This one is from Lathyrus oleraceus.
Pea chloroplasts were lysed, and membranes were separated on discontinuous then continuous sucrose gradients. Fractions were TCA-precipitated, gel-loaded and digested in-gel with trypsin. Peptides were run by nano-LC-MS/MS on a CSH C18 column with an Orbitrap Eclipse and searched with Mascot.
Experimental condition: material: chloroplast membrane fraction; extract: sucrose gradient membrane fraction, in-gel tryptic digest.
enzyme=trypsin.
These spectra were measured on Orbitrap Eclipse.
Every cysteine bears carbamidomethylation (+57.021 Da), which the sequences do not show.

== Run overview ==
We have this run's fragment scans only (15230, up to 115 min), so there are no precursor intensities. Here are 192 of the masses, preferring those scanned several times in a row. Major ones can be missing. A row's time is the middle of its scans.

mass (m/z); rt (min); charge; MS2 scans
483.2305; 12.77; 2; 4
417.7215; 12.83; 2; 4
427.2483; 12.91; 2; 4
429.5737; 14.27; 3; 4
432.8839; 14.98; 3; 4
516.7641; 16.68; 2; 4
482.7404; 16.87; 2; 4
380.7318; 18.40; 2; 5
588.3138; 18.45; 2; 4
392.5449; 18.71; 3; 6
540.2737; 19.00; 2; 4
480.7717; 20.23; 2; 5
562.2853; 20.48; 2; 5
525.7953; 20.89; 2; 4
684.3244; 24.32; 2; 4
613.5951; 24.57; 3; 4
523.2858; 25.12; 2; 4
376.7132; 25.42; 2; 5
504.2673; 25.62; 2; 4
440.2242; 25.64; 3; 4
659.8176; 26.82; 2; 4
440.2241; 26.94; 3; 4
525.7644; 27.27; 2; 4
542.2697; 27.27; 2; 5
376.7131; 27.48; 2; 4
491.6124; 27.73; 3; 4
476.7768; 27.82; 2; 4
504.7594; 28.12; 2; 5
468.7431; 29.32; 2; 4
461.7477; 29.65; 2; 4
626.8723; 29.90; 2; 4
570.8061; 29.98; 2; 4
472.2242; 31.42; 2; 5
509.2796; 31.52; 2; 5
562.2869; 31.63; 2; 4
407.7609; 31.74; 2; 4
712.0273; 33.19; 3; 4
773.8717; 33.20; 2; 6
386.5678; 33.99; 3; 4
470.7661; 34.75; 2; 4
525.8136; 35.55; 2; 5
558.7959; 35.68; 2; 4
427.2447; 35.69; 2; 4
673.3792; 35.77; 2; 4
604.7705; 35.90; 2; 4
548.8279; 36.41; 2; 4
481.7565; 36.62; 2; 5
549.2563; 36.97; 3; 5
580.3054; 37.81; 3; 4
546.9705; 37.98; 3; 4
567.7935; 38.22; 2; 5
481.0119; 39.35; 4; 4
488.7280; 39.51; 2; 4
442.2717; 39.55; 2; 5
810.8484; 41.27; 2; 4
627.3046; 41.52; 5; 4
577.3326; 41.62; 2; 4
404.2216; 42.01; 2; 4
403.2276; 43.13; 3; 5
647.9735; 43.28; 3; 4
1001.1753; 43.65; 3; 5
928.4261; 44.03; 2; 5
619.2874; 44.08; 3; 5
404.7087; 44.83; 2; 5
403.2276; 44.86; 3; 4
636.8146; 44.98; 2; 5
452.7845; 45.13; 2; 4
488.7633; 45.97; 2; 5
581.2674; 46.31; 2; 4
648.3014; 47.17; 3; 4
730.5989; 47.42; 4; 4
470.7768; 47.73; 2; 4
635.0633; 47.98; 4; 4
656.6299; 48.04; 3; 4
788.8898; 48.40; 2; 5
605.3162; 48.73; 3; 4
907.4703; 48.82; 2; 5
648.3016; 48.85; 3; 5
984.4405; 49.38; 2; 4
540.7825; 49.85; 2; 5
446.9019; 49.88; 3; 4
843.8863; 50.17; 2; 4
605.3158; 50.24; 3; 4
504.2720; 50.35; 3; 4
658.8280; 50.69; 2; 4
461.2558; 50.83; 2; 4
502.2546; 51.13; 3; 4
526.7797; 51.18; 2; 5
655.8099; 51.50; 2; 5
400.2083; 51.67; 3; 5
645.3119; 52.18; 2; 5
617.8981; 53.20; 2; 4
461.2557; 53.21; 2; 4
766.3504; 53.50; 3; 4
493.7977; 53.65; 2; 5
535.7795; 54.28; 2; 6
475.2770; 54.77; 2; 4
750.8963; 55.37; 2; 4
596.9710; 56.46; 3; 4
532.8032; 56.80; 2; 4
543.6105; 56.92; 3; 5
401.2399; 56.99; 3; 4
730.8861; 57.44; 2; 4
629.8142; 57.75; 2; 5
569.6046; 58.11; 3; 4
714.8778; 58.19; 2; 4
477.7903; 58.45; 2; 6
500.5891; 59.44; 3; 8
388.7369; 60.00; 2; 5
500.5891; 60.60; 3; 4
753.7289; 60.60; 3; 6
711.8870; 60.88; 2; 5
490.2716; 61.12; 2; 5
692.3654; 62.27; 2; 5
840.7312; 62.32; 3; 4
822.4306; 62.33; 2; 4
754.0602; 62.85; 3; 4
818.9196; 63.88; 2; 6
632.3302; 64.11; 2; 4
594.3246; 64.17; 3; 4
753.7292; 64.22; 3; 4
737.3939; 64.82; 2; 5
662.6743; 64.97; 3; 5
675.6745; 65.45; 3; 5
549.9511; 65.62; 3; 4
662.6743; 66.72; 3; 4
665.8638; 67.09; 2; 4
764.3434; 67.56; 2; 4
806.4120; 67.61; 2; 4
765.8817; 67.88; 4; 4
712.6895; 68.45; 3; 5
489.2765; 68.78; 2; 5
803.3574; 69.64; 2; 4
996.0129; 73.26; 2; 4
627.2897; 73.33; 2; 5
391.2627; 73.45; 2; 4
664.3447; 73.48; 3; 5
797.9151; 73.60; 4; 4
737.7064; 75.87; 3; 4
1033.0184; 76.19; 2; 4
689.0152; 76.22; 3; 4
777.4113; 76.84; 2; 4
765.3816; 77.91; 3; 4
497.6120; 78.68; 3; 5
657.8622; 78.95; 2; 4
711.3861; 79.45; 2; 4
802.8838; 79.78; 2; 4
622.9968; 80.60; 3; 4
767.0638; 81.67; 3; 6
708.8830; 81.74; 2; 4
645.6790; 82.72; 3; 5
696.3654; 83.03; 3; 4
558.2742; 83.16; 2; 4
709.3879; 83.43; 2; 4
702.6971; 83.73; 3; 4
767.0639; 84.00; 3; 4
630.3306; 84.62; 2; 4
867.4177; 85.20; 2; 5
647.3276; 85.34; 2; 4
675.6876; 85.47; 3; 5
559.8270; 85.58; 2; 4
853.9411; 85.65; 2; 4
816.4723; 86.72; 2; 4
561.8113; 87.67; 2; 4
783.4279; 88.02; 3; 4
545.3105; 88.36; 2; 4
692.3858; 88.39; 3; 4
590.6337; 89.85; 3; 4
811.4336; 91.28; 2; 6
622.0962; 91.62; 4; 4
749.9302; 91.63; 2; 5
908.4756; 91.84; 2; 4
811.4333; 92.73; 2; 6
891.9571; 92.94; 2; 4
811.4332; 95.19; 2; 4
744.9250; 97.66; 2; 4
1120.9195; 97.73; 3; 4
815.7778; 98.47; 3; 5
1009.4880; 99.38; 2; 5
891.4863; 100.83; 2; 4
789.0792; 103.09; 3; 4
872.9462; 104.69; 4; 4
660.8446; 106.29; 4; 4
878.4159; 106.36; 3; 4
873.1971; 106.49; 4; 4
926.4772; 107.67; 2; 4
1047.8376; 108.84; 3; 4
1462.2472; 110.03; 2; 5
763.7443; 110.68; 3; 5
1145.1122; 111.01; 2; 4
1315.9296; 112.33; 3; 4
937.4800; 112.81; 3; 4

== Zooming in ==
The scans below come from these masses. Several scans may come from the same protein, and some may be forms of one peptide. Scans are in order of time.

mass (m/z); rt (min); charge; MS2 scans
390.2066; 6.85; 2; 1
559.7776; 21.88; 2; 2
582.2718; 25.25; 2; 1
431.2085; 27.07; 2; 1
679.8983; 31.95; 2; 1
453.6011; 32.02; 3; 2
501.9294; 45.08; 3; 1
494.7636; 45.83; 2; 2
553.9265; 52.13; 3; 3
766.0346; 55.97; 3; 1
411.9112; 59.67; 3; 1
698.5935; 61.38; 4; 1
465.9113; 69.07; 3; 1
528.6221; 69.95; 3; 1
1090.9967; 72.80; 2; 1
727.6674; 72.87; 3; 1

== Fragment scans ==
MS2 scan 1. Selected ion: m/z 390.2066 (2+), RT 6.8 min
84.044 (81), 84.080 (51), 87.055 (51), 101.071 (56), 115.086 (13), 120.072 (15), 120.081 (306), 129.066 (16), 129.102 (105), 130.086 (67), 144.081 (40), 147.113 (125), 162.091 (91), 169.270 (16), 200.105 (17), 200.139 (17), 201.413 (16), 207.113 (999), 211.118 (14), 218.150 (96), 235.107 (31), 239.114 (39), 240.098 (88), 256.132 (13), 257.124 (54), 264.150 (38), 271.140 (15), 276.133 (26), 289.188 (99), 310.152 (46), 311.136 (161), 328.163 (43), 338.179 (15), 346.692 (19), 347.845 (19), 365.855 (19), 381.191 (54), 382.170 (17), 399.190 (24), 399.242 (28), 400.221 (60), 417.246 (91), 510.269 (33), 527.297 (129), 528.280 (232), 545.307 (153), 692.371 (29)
Sequence: SFQQAAK
Chance of being right: 99%
Annotated peaks:
  147.11 y1 +K
  218.15 y2 +A
  289.19 y3 +A
  417.25 y4 +Q
  545.31 y5 +Q
  692.37 y6 +F
  346.69 y6^2
  235.11 b2 +SF
  129.10 y1-H2O
  130.09 y1-NH3
  200.14 y2-H2O
  400.22 y4-NH3
  528.28 y5-NH3
  338.18 y6-NH3^2
  207.11 a2
  200.11 int. QA
  257.12 int. QQ
  271.14 int. QAA
  276.13 int. FQ
  328.16 int. QQA
  84.04 Q-NH3 immonium
  84.08 K-NH3 immonium
  101.07 Q immonium
  120.08 F immonium

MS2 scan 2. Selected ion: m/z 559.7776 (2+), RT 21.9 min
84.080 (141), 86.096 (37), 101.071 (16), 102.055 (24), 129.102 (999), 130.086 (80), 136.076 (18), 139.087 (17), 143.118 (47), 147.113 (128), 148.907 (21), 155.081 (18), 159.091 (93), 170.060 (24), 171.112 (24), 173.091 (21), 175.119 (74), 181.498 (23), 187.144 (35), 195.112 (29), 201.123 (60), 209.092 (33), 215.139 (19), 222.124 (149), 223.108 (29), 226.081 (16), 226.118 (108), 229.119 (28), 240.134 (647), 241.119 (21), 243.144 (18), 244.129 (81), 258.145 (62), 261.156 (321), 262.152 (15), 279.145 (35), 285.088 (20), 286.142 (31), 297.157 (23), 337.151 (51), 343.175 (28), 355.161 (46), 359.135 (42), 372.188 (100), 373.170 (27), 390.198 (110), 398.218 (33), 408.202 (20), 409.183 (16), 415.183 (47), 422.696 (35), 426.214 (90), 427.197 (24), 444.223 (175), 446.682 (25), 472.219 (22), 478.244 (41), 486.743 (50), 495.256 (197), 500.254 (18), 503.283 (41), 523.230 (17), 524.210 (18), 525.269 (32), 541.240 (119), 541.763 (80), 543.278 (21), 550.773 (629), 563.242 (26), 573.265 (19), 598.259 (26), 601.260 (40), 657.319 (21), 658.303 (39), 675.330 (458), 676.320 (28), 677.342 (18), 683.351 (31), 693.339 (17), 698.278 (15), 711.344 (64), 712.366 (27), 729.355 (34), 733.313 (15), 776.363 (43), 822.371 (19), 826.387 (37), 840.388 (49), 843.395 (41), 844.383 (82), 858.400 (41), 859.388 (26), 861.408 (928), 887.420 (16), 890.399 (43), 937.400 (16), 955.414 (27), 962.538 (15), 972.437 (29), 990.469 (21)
Sequence: EKWDGLENK
Chance of being right: 99%
Annotated peaks:
  147.11 y1 +K
  261.16 y2 +N
  390.20 y3 +E
  503.28 y4 +L
  675.33 y6 +DG
  861.41 y7 +W
  495.26 y8^2 +K
  258.15 b2 +EK
  444.22 b3 +W
  729.36 b6 +DGL
  858.40 b7 +E
  972.44 b8 +N
  129.10 y1-H2O
  130.09 y1-NH3
  243.14 y2-H2O
  244.13 y2-NH3
  372.19 y3-H2O
  373.17 y3-NH3
  543.28 y5-NH3
  657.32 y6-H2O
  658.30 y6-NH3
  843.40 y7-H2O
  844.38 y7-NH3
  422.70 y7-NH3^2
  486.74 y8-NH3^2
  240.13 b2-H2O
  241.12 b2-NH3
  426.21 b3-H2O
  427.20 b3-NH3
  541.24 b4-H2O
  598.26 b5-H2O
  711.34 b6-H2O
  840.39 b7-H2O
  955.41 b8-NH3
  102.06 a1
  550.77 prec-H2O^2
  143.12 int. GL-CO
  171.11 int. GL
  286.14 int. DGL
  359.14 int. WDG
  415.18 int. DGLE
  472.22 int. WDGL
  84.08 K-NH3 immonium
  86.10 L/I immonium
  159.09 W immonium

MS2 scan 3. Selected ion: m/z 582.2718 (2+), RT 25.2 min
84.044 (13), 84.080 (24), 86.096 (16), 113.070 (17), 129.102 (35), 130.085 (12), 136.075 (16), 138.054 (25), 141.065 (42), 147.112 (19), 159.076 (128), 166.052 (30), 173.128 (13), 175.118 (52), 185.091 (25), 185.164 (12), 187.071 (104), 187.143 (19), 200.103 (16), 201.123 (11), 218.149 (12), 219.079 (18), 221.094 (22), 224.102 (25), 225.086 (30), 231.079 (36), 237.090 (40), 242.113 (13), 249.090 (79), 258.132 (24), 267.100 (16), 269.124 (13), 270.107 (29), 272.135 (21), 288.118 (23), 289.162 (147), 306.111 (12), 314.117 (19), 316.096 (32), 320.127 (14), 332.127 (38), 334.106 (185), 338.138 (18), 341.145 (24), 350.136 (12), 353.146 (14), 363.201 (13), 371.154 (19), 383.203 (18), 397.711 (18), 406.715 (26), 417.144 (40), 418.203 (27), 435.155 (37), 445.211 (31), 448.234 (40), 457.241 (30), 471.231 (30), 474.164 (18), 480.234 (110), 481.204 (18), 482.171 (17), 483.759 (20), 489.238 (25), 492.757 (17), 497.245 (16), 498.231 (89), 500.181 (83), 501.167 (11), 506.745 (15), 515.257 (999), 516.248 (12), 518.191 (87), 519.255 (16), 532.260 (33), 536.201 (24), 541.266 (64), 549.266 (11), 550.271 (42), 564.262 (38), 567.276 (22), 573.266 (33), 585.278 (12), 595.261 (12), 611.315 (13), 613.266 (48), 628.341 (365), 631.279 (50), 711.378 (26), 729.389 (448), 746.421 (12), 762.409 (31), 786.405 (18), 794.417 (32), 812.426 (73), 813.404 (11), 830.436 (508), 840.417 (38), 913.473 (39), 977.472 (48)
Sequence: N[Deamidated]AM[Oxidation]TTLPENR
Chance of being right: 99%
Annotated peaks:
  175.12 y1 +R
  289.16 y2 +N
  418.20 y3 +E
  515.26 y4 +P
  628.34 y5 +L
  729.39 y6 +T
  830.44 y7 +T
  977.47 y8 +M[Oxidation]
  489.24 y8^2
  187.07 b2 +N[Deamidated]A
  334.11 b3 +M[Oxidation]
  435.16 b4 +T
  536.20 b5 +T
  272.14 y2-NH3
  497.25 y4-H2O
  498.23 y4-NH3
  611.32 y5-NH3
  711.38 y6-H2O
  812.43 y7-H2O
  813.40 y7-NH3
  406.72 y7-H2O^2
  913.47 y8-CH4SO
  457.24 y8-CH4SO^2
  480.23 y8-H2O^2
  516.25 y9-NH3^2
  270.11 b3-CH4SO
  316.10 b3-H2O
  371.15 b4-CH4SO
  417.14 b4-H2O
  518.19 b5-H2O
  631.28 b6-H2O
  159.08 a2
  306.11 a3
  550.27 prec-CH4SO^2
  573.27 prec-H2O^2
  219.08 int. AM[Oxidation]
  221.09 int. M[Oxidation]T-CO
  231.08 int. M[Oxidation]T-H2O
  249.09 int. M[Oxidation]T
  320.13 int. AM[Oxidation]T
  332.13 int. M[Oxidation]TT-H2O
  341.15 int. PEN
  350.14 int. M[Oxidation]TT
  84.04 E-H2O immonium
  86.10 L/I immonium

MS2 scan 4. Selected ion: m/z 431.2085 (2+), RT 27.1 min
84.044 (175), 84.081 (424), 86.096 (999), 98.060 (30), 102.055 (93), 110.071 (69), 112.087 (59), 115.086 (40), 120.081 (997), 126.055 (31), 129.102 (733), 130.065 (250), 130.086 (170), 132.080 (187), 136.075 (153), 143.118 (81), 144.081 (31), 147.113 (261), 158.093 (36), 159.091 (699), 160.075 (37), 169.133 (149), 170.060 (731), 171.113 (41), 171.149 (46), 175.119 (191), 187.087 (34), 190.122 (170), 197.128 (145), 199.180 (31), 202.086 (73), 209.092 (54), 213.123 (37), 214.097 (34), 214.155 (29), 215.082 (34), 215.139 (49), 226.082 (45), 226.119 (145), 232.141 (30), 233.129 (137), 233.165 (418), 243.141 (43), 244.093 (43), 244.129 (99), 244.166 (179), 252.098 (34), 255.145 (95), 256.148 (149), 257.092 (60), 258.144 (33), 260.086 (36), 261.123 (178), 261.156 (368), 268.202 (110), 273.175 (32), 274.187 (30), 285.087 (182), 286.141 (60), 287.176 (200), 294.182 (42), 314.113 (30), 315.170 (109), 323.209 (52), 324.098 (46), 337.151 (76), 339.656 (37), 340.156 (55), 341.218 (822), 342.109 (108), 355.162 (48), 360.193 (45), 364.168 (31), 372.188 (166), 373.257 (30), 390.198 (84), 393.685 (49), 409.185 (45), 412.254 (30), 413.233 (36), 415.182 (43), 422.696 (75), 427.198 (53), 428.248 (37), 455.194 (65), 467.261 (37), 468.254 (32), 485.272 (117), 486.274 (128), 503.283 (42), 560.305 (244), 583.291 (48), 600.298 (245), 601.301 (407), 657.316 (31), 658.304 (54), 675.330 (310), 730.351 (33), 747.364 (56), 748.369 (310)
Against scan 2, the neutral mass is about 257.14 Da lighter. Shared peaks include scan 2's y1, y2, y3, y4 and y6.
Sequence: WDGLENK
Chance of being right: 99%
Annotated peaks:
  147.11 y1 +K
  261.16 y2 +N
  390.20 y3 +E
  503.28 y4 +L
  560.31 y5 +G
  675.33 y6 +D
  129.10 y1-H2O
  130.09 y1-NH3
  244.13 y2-NH3
  372.19 y3-H2O
  485.27 y4-H2O
  243.14 y4-H2O^2
  657.32 y6-H2O
  658.30 y6-NH3
  422.70 prec-NH3^2
  286.14 int. DGL
  415.18 int. DGLE
  84.04 E-H2O immonium
  84.08 K-NH3 immonium
  86.10 L/I immonium
  102.06 E immonium
  159.09 W immonium
Probable second peptide in the scan: LFDGSPPK, 2+, precursor 430.73. Ions: y2 244.17, y3 341.22, y4 428.25, y6 600.30, y7 747.36

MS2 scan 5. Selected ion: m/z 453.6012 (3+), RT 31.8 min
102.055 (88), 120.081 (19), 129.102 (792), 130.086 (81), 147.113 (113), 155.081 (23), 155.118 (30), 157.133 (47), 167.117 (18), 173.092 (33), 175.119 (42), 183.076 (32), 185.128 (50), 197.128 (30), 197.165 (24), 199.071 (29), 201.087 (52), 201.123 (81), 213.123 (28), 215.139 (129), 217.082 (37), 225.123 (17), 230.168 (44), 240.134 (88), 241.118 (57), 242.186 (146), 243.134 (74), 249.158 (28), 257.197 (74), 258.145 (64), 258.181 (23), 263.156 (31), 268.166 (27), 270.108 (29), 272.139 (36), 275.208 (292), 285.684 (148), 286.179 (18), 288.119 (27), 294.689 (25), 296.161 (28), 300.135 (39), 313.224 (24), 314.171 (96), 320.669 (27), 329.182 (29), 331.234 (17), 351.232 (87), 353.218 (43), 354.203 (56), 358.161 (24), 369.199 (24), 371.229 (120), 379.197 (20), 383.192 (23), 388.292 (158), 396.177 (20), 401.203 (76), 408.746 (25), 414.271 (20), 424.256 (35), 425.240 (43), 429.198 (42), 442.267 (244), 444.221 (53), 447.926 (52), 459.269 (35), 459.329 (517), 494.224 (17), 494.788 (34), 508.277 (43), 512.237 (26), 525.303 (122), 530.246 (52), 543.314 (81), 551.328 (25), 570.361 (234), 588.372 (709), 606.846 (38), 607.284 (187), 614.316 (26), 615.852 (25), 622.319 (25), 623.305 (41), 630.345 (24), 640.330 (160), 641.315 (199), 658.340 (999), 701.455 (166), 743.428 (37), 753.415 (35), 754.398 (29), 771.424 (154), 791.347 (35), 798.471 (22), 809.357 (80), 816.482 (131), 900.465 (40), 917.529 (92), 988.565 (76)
Sequence: KELATDIEALKK
Chance of being right: 99%
Annotated peaks:
  147.11 y1 +K
  275.21 y2 +K
  388.29 y3 +L
  459.33 y4 +A
  230.17 y4^2
  588.37 y5 +E
  294.69 y5^2
  701.46 y6 +I
  351.23 y6^2
  816.48 y7 +D
  408.75 y7^2
  917.53 y8 +T
  459.27 y8^2
  988.57 y9 +A
  494.79 y9^2
  551.33 y10^2 +L
  615.85 y11^2 +E
  258.15 b2 +KE
  371.23 b3 +L
  442.27 b4 +A
  543.31 b5 +T
  658.34 b6 +D
  771.42 b7 +I
  900.47 b8 +E
  606.85 b11^2 +ALK
  129.10 y1-H2O
  130.09 y1-NH3
  257.20 y2-H2O
  258.18 y2-NH3
  570.36 y5-H2O
  285.68 y5-H2O^2
  286.18 y5-NH3^2
  798.47 y7-H2O
  240.13 b2-H2O
  241.12 b2-NH3
  353.22 b3-H2O
  354.20 b3-NH3
  424.26 b4-H2O
  425.24 b4-NH3
  213.12 b4-NH3^2
  525.30 b5-H2O
  263.16 b5-H2O^2
  640.33 b6-H2O
  641.32 b6-NH3
  320.67 b6-H2O^2
  753.42 b7-H2O
  754.40 b7-NH3
  414.27 a4
  630.35 a6
  743.43 a7
  447.93 prec-NH3^3
  155.08 int. AT-H2O
  157.13 int. LA-CO
  173.09 int. AT
  183.08 int. EA-H2O
  185.13 int. LA
  199.07 int. TD-H2O
  201.09 int. EA
  215.14 int. EL-CO
  217.08 int. TD
  225.12 int. EL-H2O
  242.19 int. LK
  243.13 int. EL
  270.11 int. ATD-H2O
  288.12 int. ATD
  296.16 int. ELA-H2O
  313.22 int. ALK
  314.17 int. ELA
  358.16 int. DIE
  401.20 int. LATD
  429.20 int. DIEA
  102.06 E immonium

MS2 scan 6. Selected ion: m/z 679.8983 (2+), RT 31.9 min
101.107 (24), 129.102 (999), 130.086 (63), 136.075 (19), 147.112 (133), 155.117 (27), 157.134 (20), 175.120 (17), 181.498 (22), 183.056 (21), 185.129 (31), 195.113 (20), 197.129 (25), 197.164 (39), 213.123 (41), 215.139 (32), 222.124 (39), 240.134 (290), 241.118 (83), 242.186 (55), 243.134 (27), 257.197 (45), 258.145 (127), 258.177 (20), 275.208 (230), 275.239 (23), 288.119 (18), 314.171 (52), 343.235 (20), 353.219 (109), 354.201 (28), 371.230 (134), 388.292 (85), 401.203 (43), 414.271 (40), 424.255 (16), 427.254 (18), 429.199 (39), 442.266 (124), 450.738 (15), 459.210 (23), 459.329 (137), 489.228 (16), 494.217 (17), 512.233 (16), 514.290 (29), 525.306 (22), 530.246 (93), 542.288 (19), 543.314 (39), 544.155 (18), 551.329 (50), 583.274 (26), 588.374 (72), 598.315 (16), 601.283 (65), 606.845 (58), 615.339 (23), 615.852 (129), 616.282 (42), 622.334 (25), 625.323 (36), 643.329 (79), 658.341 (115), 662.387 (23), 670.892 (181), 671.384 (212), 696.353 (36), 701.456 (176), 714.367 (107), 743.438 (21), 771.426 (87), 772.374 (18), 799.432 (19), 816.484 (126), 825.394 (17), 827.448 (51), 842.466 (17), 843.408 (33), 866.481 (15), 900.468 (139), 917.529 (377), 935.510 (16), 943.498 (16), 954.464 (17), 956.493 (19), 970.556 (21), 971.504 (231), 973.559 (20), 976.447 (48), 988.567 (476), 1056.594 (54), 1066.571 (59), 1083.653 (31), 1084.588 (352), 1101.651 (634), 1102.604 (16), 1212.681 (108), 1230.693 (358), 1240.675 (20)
Same neutral mass as scan 5, in a different charge state and at about the same time. Recurring here: scan 5's y4, y5, y6, y7, y8, y9, y10^2 and y11^2.
Sequence: KELATDIEALKK
Chance of being right: 99%
Annotated peaks:
  147.11 y1 +K
  275.21 y2 +K
  388.29 y3 +L
  459.33 y4 +A
  588.37 y5 +E
  701.46 y6 +I
  816.48 y7 +D
  917.53 y8 +T
  988.57 y9 +A
  1101.65 y10 +L
  551.33 y10^2
  1230.69 y11 +E
  615.85 y11^2
  258.15 b2 +KE
  371.23 b3 +L
  442.27 b4 +A
  543.31 b5 +T
  658.34 b6 +D
  771.43 b7 +I
  900.47 b8 +E
  450.74 b8^2
  971.50 b9 +A
  1084.59 b10 +L
  1212.68 b11 +K
  606.85 b11^2
  129.10 y1-H2O
  130.09 y1-NH3
  257.20 y2-H2O
  970.56 y9-H2O
  240.13 b2-H2O
  241.12 b2-NH3
  353.22 b3-H2O
  354.20 b3-NH3
  424.26 b4-H2O
  525.31 b5-H2O
  1066.57 b10-H2O
  101.11 a1
  343.24 a3
  414.27 a4
  1056.59 a10
  670.89 prec-H2O^2
  671.38 prec-NH3^2
  157.13 int. LA-CO
  185.13 int. LA
  215.14 int. EL-CO
  242.19 int. LK
  243.13 int. EL
  288.12 int. ATD
  314.17 int. ELA
  401.20 int. LATD
  427.25 int. IEAL
  429.20 int. DIEA
  459.21 int. TDIE

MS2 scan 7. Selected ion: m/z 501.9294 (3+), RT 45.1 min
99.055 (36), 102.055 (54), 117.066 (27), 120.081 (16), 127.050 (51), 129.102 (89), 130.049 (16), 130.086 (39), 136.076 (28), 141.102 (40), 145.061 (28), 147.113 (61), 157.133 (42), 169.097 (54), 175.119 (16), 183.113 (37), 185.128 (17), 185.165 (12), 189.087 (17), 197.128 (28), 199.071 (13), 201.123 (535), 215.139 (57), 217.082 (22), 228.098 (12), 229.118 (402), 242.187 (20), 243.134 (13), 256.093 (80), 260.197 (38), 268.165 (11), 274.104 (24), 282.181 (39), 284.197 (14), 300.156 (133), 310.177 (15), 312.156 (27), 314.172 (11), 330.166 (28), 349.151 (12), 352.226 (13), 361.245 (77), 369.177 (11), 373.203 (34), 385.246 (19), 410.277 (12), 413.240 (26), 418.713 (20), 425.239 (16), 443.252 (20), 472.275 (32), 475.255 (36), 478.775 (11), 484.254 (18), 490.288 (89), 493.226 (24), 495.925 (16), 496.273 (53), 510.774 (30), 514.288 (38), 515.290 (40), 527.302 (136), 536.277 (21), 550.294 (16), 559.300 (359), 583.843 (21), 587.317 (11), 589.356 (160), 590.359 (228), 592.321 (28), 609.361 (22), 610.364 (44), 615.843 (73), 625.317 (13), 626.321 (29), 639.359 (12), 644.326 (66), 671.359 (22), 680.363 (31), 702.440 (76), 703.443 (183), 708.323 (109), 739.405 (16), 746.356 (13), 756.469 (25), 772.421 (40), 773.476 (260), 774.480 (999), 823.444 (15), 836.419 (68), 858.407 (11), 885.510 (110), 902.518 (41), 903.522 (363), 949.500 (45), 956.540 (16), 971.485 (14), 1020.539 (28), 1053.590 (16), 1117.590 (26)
Sequence: GSELPALKGDEM[Oxidation]LK
Chance of being right: 99%
Annotated peaks:
  147.11 y1 +K
  260.20 y2 +L
  536.28 y4 +EM[Oxidation]
  708.32 y6 +GD
  836.42 y7 +K
  418.71 y7^2
  949.50 y8 +L
  475.26 y8^2
  1020.54 y9 +A
  510.77 y9^2
  1117.59 y10 +P
  559.30 y10^2
  615.84 y11^2 +L
  680.36 y12^2 +E
  145.06 b2 +GS
  274.10 b3 +E
  129.10 y1-H2O
  130.09 y1-NH3
  242.19 y2-H2O
  472.28 y4-CH4SO
  644.33 y6-CH4SO
  772.42 y7-CH4SO
  885.51 y8-CH4SO
  956.54 y9-CH4SO
  478.78 y9-CH4SO^2
  1053.59 y10-CH4SO
  527.30 y10-CH4SO^2
  550.29 y10-H2O^2
  583.84 y11-CH4SO^2
  671.36 y12-H2O^2
  127.05 b2-H2O
  256.09 b3-H2O
  369.18 b4-H2O
  117.07 a2
  495.93 prec-H2O^3
  102.06 E immonium

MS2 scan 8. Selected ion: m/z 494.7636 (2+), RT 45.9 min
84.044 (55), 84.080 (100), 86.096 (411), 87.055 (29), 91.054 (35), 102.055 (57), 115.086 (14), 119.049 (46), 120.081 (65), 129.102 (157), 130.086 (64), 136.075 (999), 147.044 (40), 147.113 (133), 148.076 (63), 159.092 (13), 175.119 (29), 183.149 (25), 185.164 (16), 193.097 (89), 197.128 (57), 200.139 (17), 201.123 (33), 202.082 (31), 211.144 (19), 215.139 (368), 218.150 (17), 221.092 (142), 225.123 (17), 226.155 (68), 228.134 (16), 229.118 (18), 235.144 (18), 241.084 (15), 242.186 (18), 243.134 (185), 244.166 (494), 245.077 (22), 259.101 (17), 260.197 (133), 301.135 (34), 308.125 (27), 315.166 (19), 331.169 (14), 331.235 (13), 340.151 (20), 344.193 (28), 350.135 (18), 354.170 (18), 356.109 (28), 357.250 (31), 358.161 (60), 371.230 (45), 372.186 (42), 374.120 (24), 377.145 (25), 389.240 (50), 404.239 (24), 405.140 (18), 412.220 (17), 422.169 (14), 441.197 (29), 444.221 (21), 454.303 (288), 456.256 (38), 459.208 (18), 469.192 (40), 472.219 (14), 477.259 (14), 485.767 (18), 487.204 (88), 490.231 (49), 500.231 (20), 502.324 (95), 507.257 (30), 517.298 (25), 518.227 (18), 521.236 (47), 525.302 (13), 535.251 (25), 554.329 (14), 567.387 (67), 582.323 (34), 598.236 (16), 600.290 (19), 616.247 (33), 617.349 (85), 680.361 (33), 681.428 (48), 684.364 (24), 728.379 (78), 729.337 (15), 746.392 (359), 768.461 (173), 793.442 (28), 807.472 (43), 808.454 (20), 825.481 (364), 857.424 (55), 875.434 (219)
Sequence: LEEDLELK
Chance of being right: 99%
Annotated peaks:
  147.11 y1 +K
  260.20 y2 +L
  389.24 y3 +E
  502.32 y4 +L
  617.35 y5 +D
  746.39 y6 +E
  875.43 y7 +E
  243.13 b2 +LE
  487.20 b4 +ED
  600.29 b5 +L
  729.34 b6 +E
  129.10 y1-H2O
  130.09 y1-NH3
  242.19 y2-H2O
  371.23 y3-H2O
  728.38 y6-H2O
  857.42 y7-H2O
  225.12 b2-H2O
  354.17 b3-H2O
  469.19 b4-H2O
  215.14 a2
  459.21 a4
  340.15 int. EDL-H2O
  356.11 int. EED-H2O
  358.16 int. EDL
  374.12 int. EED
  84.04 E-H2O immonium
  84.08 K-NH3 immonium
  86.10 L/I immonium
  102.06 E immonium

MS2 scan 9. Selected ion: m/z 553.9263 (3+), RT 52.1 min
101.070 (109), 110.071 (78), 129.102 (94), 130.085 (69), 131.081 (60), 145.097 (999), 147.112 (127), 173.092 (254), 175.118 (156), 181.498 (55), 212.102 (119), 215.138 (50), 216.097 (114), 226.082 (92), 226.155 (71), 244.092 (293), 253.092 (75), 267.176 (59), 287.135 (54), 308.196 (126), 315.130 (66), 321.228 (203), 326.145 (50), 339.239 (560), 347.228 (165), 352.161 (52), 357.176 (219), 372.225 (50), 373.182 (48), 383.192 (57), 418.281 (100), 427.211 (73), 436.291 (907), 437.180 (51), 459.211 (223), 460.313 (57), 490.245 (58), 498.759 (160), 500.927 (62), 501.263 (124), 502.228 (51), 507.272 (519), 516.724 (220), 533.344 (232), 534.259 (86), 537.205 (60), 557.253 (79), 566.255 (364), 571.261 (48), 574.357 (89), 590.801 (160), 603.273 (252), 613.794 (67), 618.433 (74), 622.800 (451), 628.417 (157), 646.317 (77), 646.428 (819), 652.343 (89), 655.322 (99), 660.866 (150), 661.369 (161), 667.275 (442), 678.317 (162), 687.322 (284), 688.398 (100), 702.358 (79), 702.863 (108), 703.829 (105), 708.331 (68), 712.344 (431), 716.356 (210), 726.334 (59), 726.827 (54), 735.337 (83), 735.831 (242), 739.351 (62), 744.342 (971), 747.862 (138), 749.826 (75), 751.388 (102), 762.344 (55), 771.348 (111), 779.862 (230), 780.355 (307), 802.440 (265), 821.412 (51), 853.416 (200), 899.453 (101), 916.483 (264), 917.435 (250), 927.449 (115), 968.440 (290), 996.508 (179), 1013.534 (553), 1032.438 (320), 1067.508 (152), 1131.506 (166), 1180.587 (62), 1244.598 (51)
Sequence: TANELVDHLTEM[Oxidation]DR
Chance of being right: 99%
Annotated peaks:
  175.12 y1 +R
  437.18 y3 +M[Oxidation]D
  667.28 y5 +TE
  780.36 y6 +L
  459.21 y7^2 +H
  1032.44 y8 +D
  516.72 y8^2
  1131.51 y9 +V
  566.26 y9^2
  1244.60 y10 +L
  622.80 y10^2
  687.32 y11^2 +E
  744.34 y12^2 +N
  779.86 y13^2 +A
  173.09 b2 +TA
  287.14 b3 +N
  373.18 y3-CH4SO
  502.23 y4-CH4SO
  603.27 y5-CH4SO
  716.36 y6-CH4SO
  762.34 y6-H2O
  853.42 y7-CH4SO
  427.21 y7-CH4SO^2
  968.44 y8-CH4SO
  1067.51 y9-CH4SO
  534.26 y9-CH4SO^2
  557.25 y9-H2O^2
  1180.59 y10-CH4SO
  590.80 y10-CH4SO^2
  613.79 y10-H2O^2
  655.32 y11-CH4SO^2
  678.32 y11-H2O^2
  712.34 y12-CH4SO^2
  735.34 y12-H2O^2
  735.83 y12-NH3^2
  747.86 y13-CH4SO^2
  771.35 y13-NH3^2
  726.33 b7-NH3
  145.10 a2
  315.13 int. ANE
  352.16 int. VDH
  357.18 int. NEL
  110.07 H immonium

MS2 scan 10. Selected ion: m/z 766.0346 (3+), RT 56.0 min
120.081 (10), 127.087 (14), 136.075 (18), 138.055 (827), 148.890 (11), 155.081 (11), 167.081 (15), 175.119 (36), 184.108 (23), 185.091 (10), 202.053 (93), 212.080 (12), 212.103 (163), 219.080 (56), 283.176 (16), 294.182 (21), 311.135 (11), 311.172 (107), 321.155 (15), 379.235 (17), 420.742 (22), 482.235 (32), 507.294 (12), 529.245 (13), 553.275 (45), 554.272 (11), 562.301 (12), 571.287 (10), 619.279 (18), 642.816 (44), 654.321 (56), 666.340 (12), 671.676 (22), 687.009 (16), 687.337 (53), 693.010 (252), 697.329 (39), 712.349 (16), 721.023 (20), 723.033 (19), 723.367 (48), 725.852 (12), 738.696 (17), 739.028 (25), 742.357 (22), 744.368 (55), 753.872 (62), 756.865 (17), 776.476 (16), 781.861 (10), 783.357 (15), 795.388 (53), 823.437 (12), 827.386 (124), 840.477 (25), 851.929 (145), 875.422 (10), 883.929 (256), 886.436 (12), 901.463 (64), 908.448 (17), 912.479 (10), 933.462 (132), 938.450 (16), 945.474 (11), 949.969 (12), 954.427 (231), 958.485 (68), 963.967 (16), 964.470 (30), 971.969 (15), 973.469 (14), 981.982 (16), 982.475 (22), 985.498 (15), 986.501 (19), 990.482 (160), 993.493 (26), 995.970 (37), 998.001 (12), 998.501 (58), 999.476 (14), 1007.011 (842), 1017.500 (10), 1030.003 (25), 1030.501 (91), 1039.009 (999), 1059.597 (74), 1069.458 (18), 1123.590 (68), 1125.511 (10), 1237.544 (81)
Sequence: not identified
Part of the spectrum fits: AM[Oxidation]PNVLM[Oxidation]LRPADGNETAGSYR, 3+, precursor 765.70. Ions: y1 175.12, b2 219.08, y4 482.24, b5 529.25, y5 553.28, y6 654.32, y9 954.43, y10 1069.46, y12 1237.54

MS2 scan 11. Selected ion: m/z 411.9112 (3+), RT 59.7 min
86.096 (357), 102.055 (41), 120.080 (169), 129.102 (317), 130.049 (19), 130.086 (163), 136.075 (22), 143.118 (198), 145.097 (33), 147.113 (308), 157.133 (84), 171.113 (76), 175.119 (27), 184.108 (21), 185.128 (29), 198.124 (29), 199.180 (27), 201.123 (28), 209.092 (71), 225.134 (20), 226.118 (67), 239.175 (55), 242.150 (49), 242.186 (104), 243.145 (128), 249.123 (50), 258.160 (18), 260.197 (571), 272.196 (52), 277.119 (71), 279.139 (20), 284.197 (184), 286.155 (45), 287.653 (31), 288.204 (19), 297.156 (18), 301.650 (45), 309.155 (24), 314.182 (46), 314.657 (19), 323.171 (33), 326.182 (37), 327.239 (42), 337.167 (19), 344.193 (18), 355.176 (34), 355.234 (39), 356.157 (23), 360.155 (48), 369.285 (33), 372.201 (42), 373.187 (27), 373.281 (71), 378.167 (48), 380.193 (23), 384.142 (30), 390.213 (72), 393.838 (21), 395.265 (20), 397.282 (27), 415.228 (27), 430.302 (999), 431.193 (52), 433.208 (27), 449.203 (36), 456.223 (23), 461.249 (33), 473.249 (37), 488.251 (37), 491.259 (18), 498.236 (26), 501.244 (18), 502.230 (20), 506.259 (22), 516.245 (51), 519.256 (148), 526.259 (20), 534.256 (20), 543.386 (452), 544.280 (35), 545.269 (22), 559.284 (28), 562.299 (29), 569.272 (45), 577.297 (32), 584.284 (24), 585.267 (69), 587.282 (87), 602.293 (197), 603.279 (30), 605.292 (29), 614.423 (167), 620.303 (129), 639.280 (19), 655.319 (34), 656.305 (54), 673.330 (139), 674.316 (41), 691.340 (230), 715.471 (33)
Sequence: NKFETAIGILK
Chance of being right: 99%
Annotated peaks:
  147.11 y1 +K
  260.20 y2 +L
  373.28 y3 +I
  430.30 y4 +G
  543.39 y5 +I
  272.20 y5^2
  614.42 y6 +A
  715.47 y7 +T
  243.15 b2 +NK
  390.21 b3 +F
  519.26 b4 +E
  620.30 b5 +T
  691.34 b6 +A
  129.10 y1-H2O
  130.09 y1-NH3
  242.19 y2-H2O
  225.13 b2-H2O
  226.12 b2-NH3
  372.20 b3-H2O
  373.19 b3-NH3
  501.24 b4-H2O
  502.23 b4-NH3
  602.29 b5-H2O
  603.28 b5-NH3
  301.65 b5-H2O^2
  673.33 b6-H2O
  674.32 b6-NH3
  337.17 b6-H2O^2
  491.26 a4
  143.12 int. IG-CO
  157.13 int. AI-CO
  171.11 int. IG
  185.13 int. AI
  242.15 int. AIG
  249.12 int. FE-CO
  277.12 int. FE
  284.20 int. IGI
  355.23 int. AIGI
  360.16 int. FET-H2O
  378.17 int. FET
  397.28 int. IGIL
  449.20 int. FETA
  506.26 int. KFET
  86.10 L/I immonium
  102.06 E immonium
  120.08 F immonium

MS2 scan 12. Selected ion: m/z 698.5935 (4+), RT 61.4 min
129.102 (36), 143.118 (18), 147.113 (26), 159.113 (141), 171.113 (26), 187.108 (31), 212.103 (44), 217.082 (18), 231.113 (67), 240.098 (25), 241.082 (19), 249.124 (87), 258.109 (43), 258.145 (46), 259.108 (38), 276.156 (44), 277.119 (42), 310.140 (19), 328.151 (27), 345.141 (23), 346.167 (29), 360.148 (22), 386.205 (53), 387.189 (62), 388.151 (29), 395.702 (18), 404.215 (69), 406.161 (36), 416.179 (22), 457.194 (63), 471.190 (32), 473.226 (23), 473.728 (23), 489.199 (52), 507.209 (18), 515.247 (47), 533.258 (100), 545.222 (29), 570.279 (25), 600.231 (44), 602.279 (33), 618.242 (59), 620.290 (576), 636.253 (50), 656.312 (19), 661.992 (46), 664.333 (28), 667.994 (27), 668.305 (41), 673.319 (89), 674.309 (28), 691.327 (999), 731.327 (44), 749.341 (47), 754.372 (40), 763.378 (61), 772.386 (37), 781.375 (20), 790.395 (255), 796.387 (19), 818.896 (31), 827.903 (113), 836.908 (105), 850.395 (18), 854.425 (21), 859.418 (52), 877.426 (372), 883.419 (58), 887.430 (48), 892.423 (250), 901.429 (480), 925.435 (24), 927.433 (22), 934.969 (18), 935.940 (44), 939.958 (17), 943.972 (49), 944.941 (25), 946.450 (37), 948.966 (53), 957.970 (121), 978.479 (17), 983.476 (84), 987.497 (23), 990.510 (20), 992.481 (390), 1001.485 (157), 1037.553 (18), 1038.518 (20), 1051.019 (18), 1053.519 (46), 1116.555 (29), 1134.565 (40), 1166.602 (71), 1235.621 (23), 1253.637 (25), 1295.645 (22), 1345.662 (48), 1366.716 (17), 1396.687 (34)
Sequence: EFETELKKEPNPTEEISVASEQEK
Chance of being right: 99%
Annotated peaks:
  147.11 y1 +K
  276.16 y2 +E
  404.22 y3 +Q
  533.26 y4 +E
  620.29 y5 +S
  691.33 y6 +A
  346.17 y6^2
  790.40 y7 +V
  395.70 y7^2
  990.51 y9 +IS
  277.12 b2 +EF
  406.16 b3 +E
  507.21 b4 +T
  636.25 b5 +E
  749.34 b6 +L
  877.43 b7 +K
  1134.57 b9 +KE
  1345.66 b11 +PN
  772.39 b13^2 +PT
  836.91 b14^2 +E
  901.43 b15^2 +E
  957.97 b16^2 +I
  1001.49 b17^2 +S
  667.99 b17^3
  1051.02 b18^2 +V
  129.10 y1-H2O
  258.15 y2-H2O
  386.21 y3-H2O
  387.19 y3-NH3
  515.25 y4-H2O
  602.28 y5-H2O
  673.32 y6-H2O
  259.11 b2-H2O
  388.15 b3-H2O
  489.20 b4-H2O
  618.24 b5-H2O
  731.33 b6-H2O
  859.42 b7-H2O
  1116.56 b9-H2O
  664.33 b11-H2O^2
  763.38 b13-H2O^2
  827.90 b14-H2O^2
  892.42 b15-H2O^2
  948.97 b16-H2O^2
  992.48 b17-H2O^2
  249.12 a2
  143.12 int. VA-CO
  159.11 int. SV-CO
  171.11 int. VA
  187.11 int. SV
  212.10 int. PN
  217.08 int. SE
  240.10 int. EQ-H2O
  258.11 int. EQ
  310.14 int. PTE-H2O
  328.15 int. PTE
  345.14 int. SEQ
  416.18 int. ASEQ
  457.19 int. PTEE
  473.23 int. ETEL
  570.28 int. PTEEI

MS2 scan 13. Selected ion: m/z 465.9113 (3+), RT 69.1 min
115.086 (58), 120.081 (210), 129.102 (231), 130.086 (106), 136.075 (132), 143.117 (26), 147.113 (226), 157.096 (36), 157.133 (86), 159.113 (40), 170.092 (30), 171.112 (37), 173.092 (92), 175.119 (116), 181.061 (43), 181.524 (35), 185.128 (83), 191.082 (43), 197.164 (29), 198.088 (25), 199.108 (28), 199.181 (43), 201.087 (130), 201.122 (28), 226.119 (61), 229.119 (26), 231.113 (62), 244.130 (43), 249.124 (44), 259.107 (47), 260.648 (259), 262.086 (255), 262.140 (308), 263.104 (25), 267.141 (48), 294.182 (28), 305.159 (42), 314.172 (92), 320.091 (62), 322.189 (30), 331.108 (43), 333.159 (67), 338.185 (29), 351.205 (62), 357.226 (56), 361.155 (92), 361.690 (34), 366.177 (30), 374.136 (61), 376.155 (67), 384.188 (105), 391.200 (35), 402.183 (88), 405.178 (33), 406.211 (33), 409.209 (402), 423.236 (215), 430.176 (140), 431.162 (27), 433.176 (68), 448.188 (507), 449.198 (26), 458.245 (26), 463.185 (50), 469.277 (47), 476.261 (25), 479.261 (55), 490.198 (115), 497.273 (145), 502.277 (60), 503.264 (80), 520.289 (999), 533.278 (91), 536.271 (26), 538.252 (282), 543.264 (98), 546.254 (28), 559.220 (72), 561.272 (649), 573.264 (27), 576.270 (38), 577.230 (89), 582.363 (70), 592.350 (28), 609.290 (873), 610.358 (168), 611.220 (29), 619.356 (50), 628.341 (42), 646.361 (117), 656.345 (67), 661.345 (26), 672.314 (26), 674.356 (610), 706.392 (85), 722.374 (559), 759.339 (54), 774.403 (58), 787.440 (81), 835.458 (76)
Sequence: KGM[Oxidation]DLLLAEFDK
Chance of being right: 99%
Annotated peaks:
  147.11 y1 +K
  262.14 y2 +D
  409.21 y3 +F
  538.25 y4 +E
  609.29 y5 +A
  722.37 y6 +L
  361.69 y6^2
  835.46 y7 +L
  333.16 b3 +KGM[Oxidation]
  448.19 b4 +D
  561.27 b5 +L
  674.36 b6 +L
  787.44 b7 +L
  129.10 y1-H2O
  130.09 y1-NH3
  244.13 y2-H2O
  391.20 y3-H2O
  384.19 b4-CH4SO
  430.18 b4-H2O
  431.16 b4-NH3
  497.27 b5-CH4SO
  543.26 b5-H2O
  610.36 b6-CH4SO
  656.35 b6-H2O
  533.28 a5
  646.36 a6
  157.13 int. LA-CO
  173.09 int. AE-CO
  185.13 int. LA
  201.09 int. AE
  201.12 int. DL-CO
  229.12 int. DL
  263.10 int. FD
  314.17 int. LAE
  320.09 int. GM[Oxidation]D
  376.16 int. M[Oxidation]DL
  433.18 int. GM[Oxidation]DL
  463.19 int. AEFD
  120.08 F immonium
Probable second peptide in the scan: NM[Oxidation]VESLSVPTFR, 3+, precursor 465.90. Ions: y1 175.12, b2 262.09, y2 322.19, b3 361.16, y3 423.24, b4 490.20, y4 520.29, b5 577.23, y5 619.36, y6 706.39

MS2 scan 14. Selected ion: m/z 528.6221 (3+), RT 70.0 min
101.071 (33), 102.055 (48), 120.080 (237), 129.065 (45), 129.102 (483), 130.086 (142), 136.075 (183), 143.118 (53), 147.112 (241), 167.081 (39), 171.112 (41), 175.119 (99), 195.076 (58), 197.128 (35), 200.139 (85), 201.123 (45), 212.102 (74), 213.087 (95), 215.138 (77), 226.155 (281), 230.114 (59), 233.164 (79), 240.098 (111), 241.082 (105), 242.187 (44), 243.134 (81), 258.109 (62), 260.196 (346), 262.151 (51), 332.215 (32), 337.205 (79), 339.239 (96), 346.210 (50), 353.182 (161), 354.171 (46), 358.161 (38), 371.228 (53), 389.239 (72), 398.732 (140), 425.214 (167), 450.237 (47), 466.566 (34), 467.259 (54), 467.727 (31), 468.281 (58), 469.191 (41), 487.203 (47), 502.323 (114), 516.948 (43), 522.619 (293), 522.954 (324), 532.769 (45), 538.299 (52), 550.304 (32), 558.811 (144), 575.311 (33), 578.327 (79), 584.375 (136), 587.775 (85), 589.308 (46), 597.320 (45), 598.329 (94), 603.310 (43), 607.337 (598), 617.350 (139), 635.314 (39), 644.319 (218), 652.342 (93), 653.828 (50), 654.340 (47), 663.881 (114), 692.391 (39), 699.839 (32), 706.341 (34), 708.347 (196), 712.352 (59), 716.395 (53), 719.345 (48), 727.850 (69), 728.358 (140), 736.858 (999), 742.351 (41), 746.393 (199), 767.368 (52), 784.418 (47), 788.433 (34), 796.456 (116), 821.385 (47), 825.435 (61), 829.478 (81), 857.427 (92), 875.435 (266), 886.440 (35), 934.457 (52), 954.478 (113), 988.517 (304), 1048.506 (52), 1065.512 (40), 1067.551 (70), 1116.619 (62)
Against scan 8, this peptide measures about 595.33 Da heavier. Recurring here: that scan's y1, y2, y3, y4, y5, y6 and y7.
Sequence: QELPKLEEDLELK
Chance of being right: 99%
Annotated peaks:
  147.11 y1 +K
  260.20 y2 +L
  389.24 y3 +E
  502.32 y4 +L
  617.35 y5 +D
  746.39 y6 +E
  875.44 y7 +E
  988.52 y8 +L
  1116.62 y9 +K
  558.81 y9^2
  607.34 y10^2 +P
  663.88 y11^2 +L
  258.11 b2 +QE
  129.10 y1-H2O
  130.09 y1-NH3
  242.19 y2-H2O
  371.23 y3-H2O
  857.43 y7-H2O
  598.33 y10-H2O^2
  240.10 b2-H2O
  241.08 b2-NH3
  353.18 b3-H2O
  450.24 b4-H2O
  578.33 b5-H2O
  692.39 b6-NH3
  346.21 b6-H2O^2
  1065.51 b9-NH3
  532.77 b9-H2O^2
  589.31 b10-H2O^2
  653.83 b11-H2O^2
  101.07 a1
  230.11 a2
  522.62 prec-H2O^3
  215.14 int. EL-CO
  226.16 int. PK
  243.13 int. EL
  339.24 int. LPK
  358.16 int. EDL
  468.28 int. ELPK
  487.20 int. LEED
  597.32 int. PKLEE
  712.35 int. PKLEED
  102.06 E immonium
  522.95 prec-H2O^3 isotope

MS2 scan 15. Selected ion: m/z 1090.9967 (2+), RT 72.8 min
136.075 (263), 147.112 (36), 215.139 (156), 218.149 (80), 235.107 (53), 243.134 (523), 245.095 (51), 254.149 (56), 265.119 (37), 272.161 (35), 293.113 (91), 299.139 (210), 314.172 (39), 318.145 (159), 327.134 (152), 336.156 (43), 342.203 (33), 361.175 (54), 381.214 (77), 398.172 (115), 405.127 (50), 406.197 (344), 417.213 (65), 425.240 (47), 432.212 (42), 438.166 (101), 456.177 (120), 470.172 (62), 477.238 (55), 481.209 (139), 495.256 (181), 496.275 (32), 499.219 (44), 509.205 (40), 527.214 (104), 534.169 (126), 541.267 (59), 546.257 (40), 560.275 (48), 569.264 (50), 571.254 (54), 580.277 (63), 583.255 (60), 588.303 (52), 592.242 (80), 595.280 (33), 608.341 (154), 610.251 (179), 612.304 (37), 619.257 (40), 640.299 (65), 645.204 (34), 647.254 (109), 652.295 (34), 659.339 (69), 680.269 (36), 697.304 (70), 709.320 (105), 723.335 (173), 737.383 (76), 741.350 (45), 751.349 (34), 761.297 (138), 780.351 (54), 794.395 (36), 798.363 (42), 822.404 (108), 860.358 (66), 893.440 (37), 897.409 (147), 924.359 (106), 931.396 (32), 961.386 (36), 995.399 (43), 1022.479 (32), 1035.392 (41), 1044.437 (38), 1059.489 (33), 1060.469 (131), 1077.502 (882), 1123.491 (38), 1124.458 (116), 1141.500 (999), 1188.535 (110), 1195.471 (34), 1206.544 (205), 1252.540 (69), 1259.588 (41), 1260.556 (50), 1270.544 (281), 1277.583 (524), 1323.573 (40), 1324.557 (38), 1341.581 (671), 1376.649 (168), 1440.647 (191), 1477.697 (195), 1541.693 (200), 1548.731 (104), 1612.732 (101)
Sequence: IEYYATVAEPM[Oxidation]CELNYAK
Chance of being right: 99%
Annotated peaks:
  147.11 y1 +K
  218.15 y2 +A
  381.21 y3 +Y
  495.26 y4 +N
  608.34 y5 +L
  737.38 y6 +E
  897.41 y7 +C
  1141.50 y9 +PM[Oxidation]
  571.25 y9^2
  1270.54 y10 +E
  1341.58 y11 +A
  1440.65 y12 +V
  1541.69 y13 +T
  1612.73 y14 +A
  243.13 b2 +IE
  406.20 b3 +Y
  569.26 b4 +Y
  640.30 b5 +A
  741.35 b6 +T
  1077.50 y9-CH4SO
  1123.49 y9-H2O
  1206.54 y10-CH4SO
  1252.54 y10-H2O
  1277.58 y11-CH4SO
  1323.57 y11-H2O
  1324.56 y11-NH3
  1376.65 y12-CH4SO
  1477.70 y13-CH4SO
  1548.73 y14-CH4SO
  798.36 y14-NH3^2
  723.34 b6-H2O
  822.40 b7-H2O
  893.44 b8-H2O
  1022.48 b9-H2O
  215.14 a2
  541.27 a4
  612.30 a5
  235.11 int. YA
  245.10 int. PM[Oxidation]
  254.15 int. ATV-H2O
  265.12 int. EY-CO
  272.16 int. ATV
  293.11 int. EY
  299.14 int. YY-CO
  318.15 int. YAT-H2O
  327.13 int. YY
  336.16 int. YAT
  398.17 int. YYA
  405.13 int. PM[Oxidation]C
  438.17 int. EYY-H2O
  456.18 int. EYY
  499.22 int. YYAT
  527.21 int. EYYA
  534.17 int. EPM[Oxidation]C
  647.25 int. PM[Oxidation]CEL
  761.30 int. PM[Oxidation]CELN
  136.08 Y immonium

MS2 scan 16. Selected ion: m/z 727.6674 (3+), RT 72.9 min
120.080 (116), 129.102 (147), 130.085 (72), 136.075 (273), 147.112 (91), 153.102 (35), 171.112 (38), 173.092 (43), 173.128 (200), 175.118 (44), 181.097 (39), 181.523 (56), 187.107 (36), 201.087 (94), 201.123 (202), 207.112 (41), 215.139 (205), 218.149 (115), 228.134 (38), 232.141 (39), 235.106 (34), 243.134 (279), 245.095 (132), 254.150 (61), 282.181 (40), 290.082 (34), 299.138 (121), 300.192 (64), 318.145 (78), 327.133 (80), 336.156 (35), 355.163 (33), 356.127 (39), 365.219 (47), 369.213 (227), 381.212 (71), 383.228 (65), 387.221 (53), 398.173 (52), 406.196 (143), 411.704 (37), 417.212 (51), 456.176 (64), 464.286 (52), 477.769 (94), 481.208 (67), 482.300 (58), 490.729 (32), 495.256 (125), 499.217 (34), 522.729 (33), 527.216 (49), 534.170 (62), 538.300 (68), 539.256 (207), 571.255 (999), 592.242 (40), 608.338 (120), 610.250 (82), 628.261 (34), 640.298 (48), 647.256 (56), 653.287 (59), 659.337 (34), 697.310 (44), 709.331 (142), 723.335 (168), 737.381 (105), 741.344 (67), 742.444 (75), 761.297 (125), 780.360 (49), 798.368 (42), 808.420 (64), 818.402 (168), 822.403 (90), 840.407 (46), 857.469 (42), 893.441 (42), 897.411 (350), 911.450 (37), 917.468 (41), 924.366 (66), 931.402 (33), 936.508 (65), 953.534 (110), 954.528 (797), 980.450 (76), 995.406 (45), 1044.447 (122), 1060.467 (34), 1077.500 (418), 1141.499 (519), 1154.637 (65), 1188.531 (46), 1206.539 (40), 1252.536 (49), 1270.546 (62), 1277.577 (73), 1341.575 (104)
The same neutral mass as scan 15, at another charge and at about the same time. The peaks in common include scan 15's y4, y5, y6, y7, y9, y9^2, y10 and y11.
Sequence: IEYYATVAEPM[Oxidation]CELNYAK
Chance of being right: 99%
Annotated peaks:
  147.11 y1 +K
  218.15 y2 +A
  381.21 y3 +Y
  495.26 y4 +N
  608.34 y5 +L
  737.38 y6 +E
  897.41 y7 +C
  1044.45 y8 +M[Oxidation]
  522.73 y8^2
  1141.50 y9 +P
  571.26 y9^2
  1270.55 y10 +E
  1341.58 y11 +A
  243.13 b2 +IE
  406.20 b3 +Y
  640.30 b5 +YA
  741.34 b6 +T
  840.41 b7 +V
  911.45 b8 +A
  129.10 y1-H2O
  130.09 y1-NH3
  201.12 y2-NH3
  980.45 y8-CH4SO
  490.73 y8-CH4SO^2
  1077.50 y9-CH4SO
  539.26 y9-CH4SO^2
  1206.54 y10-CH4SO
  1252.54 y10-H2O
  1277.58 y11-CH4SO
  723.34 b6-H2O
  822.40 b7-H2O
  893.44 b8-H2O
  215.14 a2
  171.11 int. VA
  173.09 int. AT
  201.09 int. AE
  207.11 int. YA-CO
  228.13 int. LN
  235.11 int. YA
  245.10 int. PM[Oxidation]
  290.08 int. CE
  299.14 int. YY-CO
  318.15 int. YAT-H2O
  327.13 int. YY
  336.16 int. YAT
  398.17 int. YYA
  456.18 int. EYY
  499.22 int. YYAT
  527.22 int. EYYA
  534.17 int. EPM[Oxidation]C
  647.26 int. PM[Oxidation]CEL
  761.30 int. PM[Oxidation]CELN
  136.08 Y immonium

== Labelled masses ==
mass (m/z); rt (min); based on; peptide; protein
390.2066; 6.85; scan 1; SFQQAAK; TATA
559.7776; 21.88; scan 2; EKWDGLENK; Cyanobacterial aminoacyl-tRNA synthetase CAAD domain-containing protein (A0A9D4XMP0)
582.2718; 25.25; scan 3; N[Deamidated]AM[Oxidation]TTLPENR; Photosynthetic NDH subunit of lumenal location 2 (A0A9D4YFL2)
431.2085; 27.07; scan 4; WDGLENK; Cyanobacterial aminoacyl-tRNA synthetase CAAD domain-containing protein (A0A9D4XMP0)
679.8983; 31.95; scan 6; KELATDIEALKK; Cyanobacterial aminoacyl-tRNA synthetase CAAD domain-containing protein (A0A9D4XMP0)
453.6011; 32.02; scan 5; KELATDIEALKK; Cyanobacterial aminoacyl-tRNA synthetase CAAD domain-containing protein (A0A9D4XMP0)
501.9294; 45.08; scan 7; GSELPALKGDEM[Oxidation]LK; ATP synthase 24 kDa subunit, mitochondrial (A0A9D4VI41)
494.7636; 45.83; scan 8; LEEDLELK; ATP synthase 24 kDa subunit, mitochondrial (A0A9D4VI41)
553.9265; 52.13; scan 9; TANELVDHLTEM[Oxidation]DR; Photosynthetic NDH subunit of lumenal location 2 (A0A9D4YFL2)
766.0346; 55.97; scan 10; unknown; -
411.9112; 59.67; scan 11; NKFETAIGILK; ATP synthase 24 kDa subunit, mitochondrial (A0A9D4VI41)
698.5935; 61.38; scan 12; EFETELKKEPNPTEEISVASEQEK; TATA
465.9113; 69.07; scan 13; KGM[Oxidation]DLLLAEFDK; ATP synthase 24 kDa subunit, mitochondrial (A0A9D4VI41)
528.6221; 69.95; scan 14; QELPKLEEDLELK; ATP synthase 24 kDa subunit, mitochondrial (A0A9D4VI41)
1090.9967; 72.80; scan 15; IEYYATVAEPM[Oxidation]CELNYAK; peptidylprolyl isomerase (A0A9D4ZT47)
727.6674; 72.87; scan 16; IEYYATVAEPM[Oxidation]CELNYAK; peptidylprolyl isomerase (A0A9D4ZT47)

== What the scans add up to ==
- Scans 1 and 12: 2 peptides of Sec-independent protein translocase protein TATA, chloroplastic (TATA, Q9XH46). These scans cover residues 95-125 of its 137 residues.
- Scans 2, 4, 5 and 6: 3 peptides of Cyanobacterial aminoacyl-tRNA synthetase CAAD domain-containing protein (KIW84_030197, A0A9D4XMP0). These scans cover residues 126-134 and 191-202 of its 208 residues.
- Scans 3 and 9: 2 peptides of Photosynthetic NDH subunit of lumenal location 2 (KIW84_023471, A0A9D4YFL2). These scans cover residues 152-161 and 168-181 of its 210 residues.
- Scans 7, 8, 11, 13 and 14: 5 peptides of ATP synthase 24 kDa subunit, mitochondrial (KIW84_071369, A0A9D4VI41). These scans cover residues 122-135, 143-153, 251-262 and 272-284 of its 328 residues.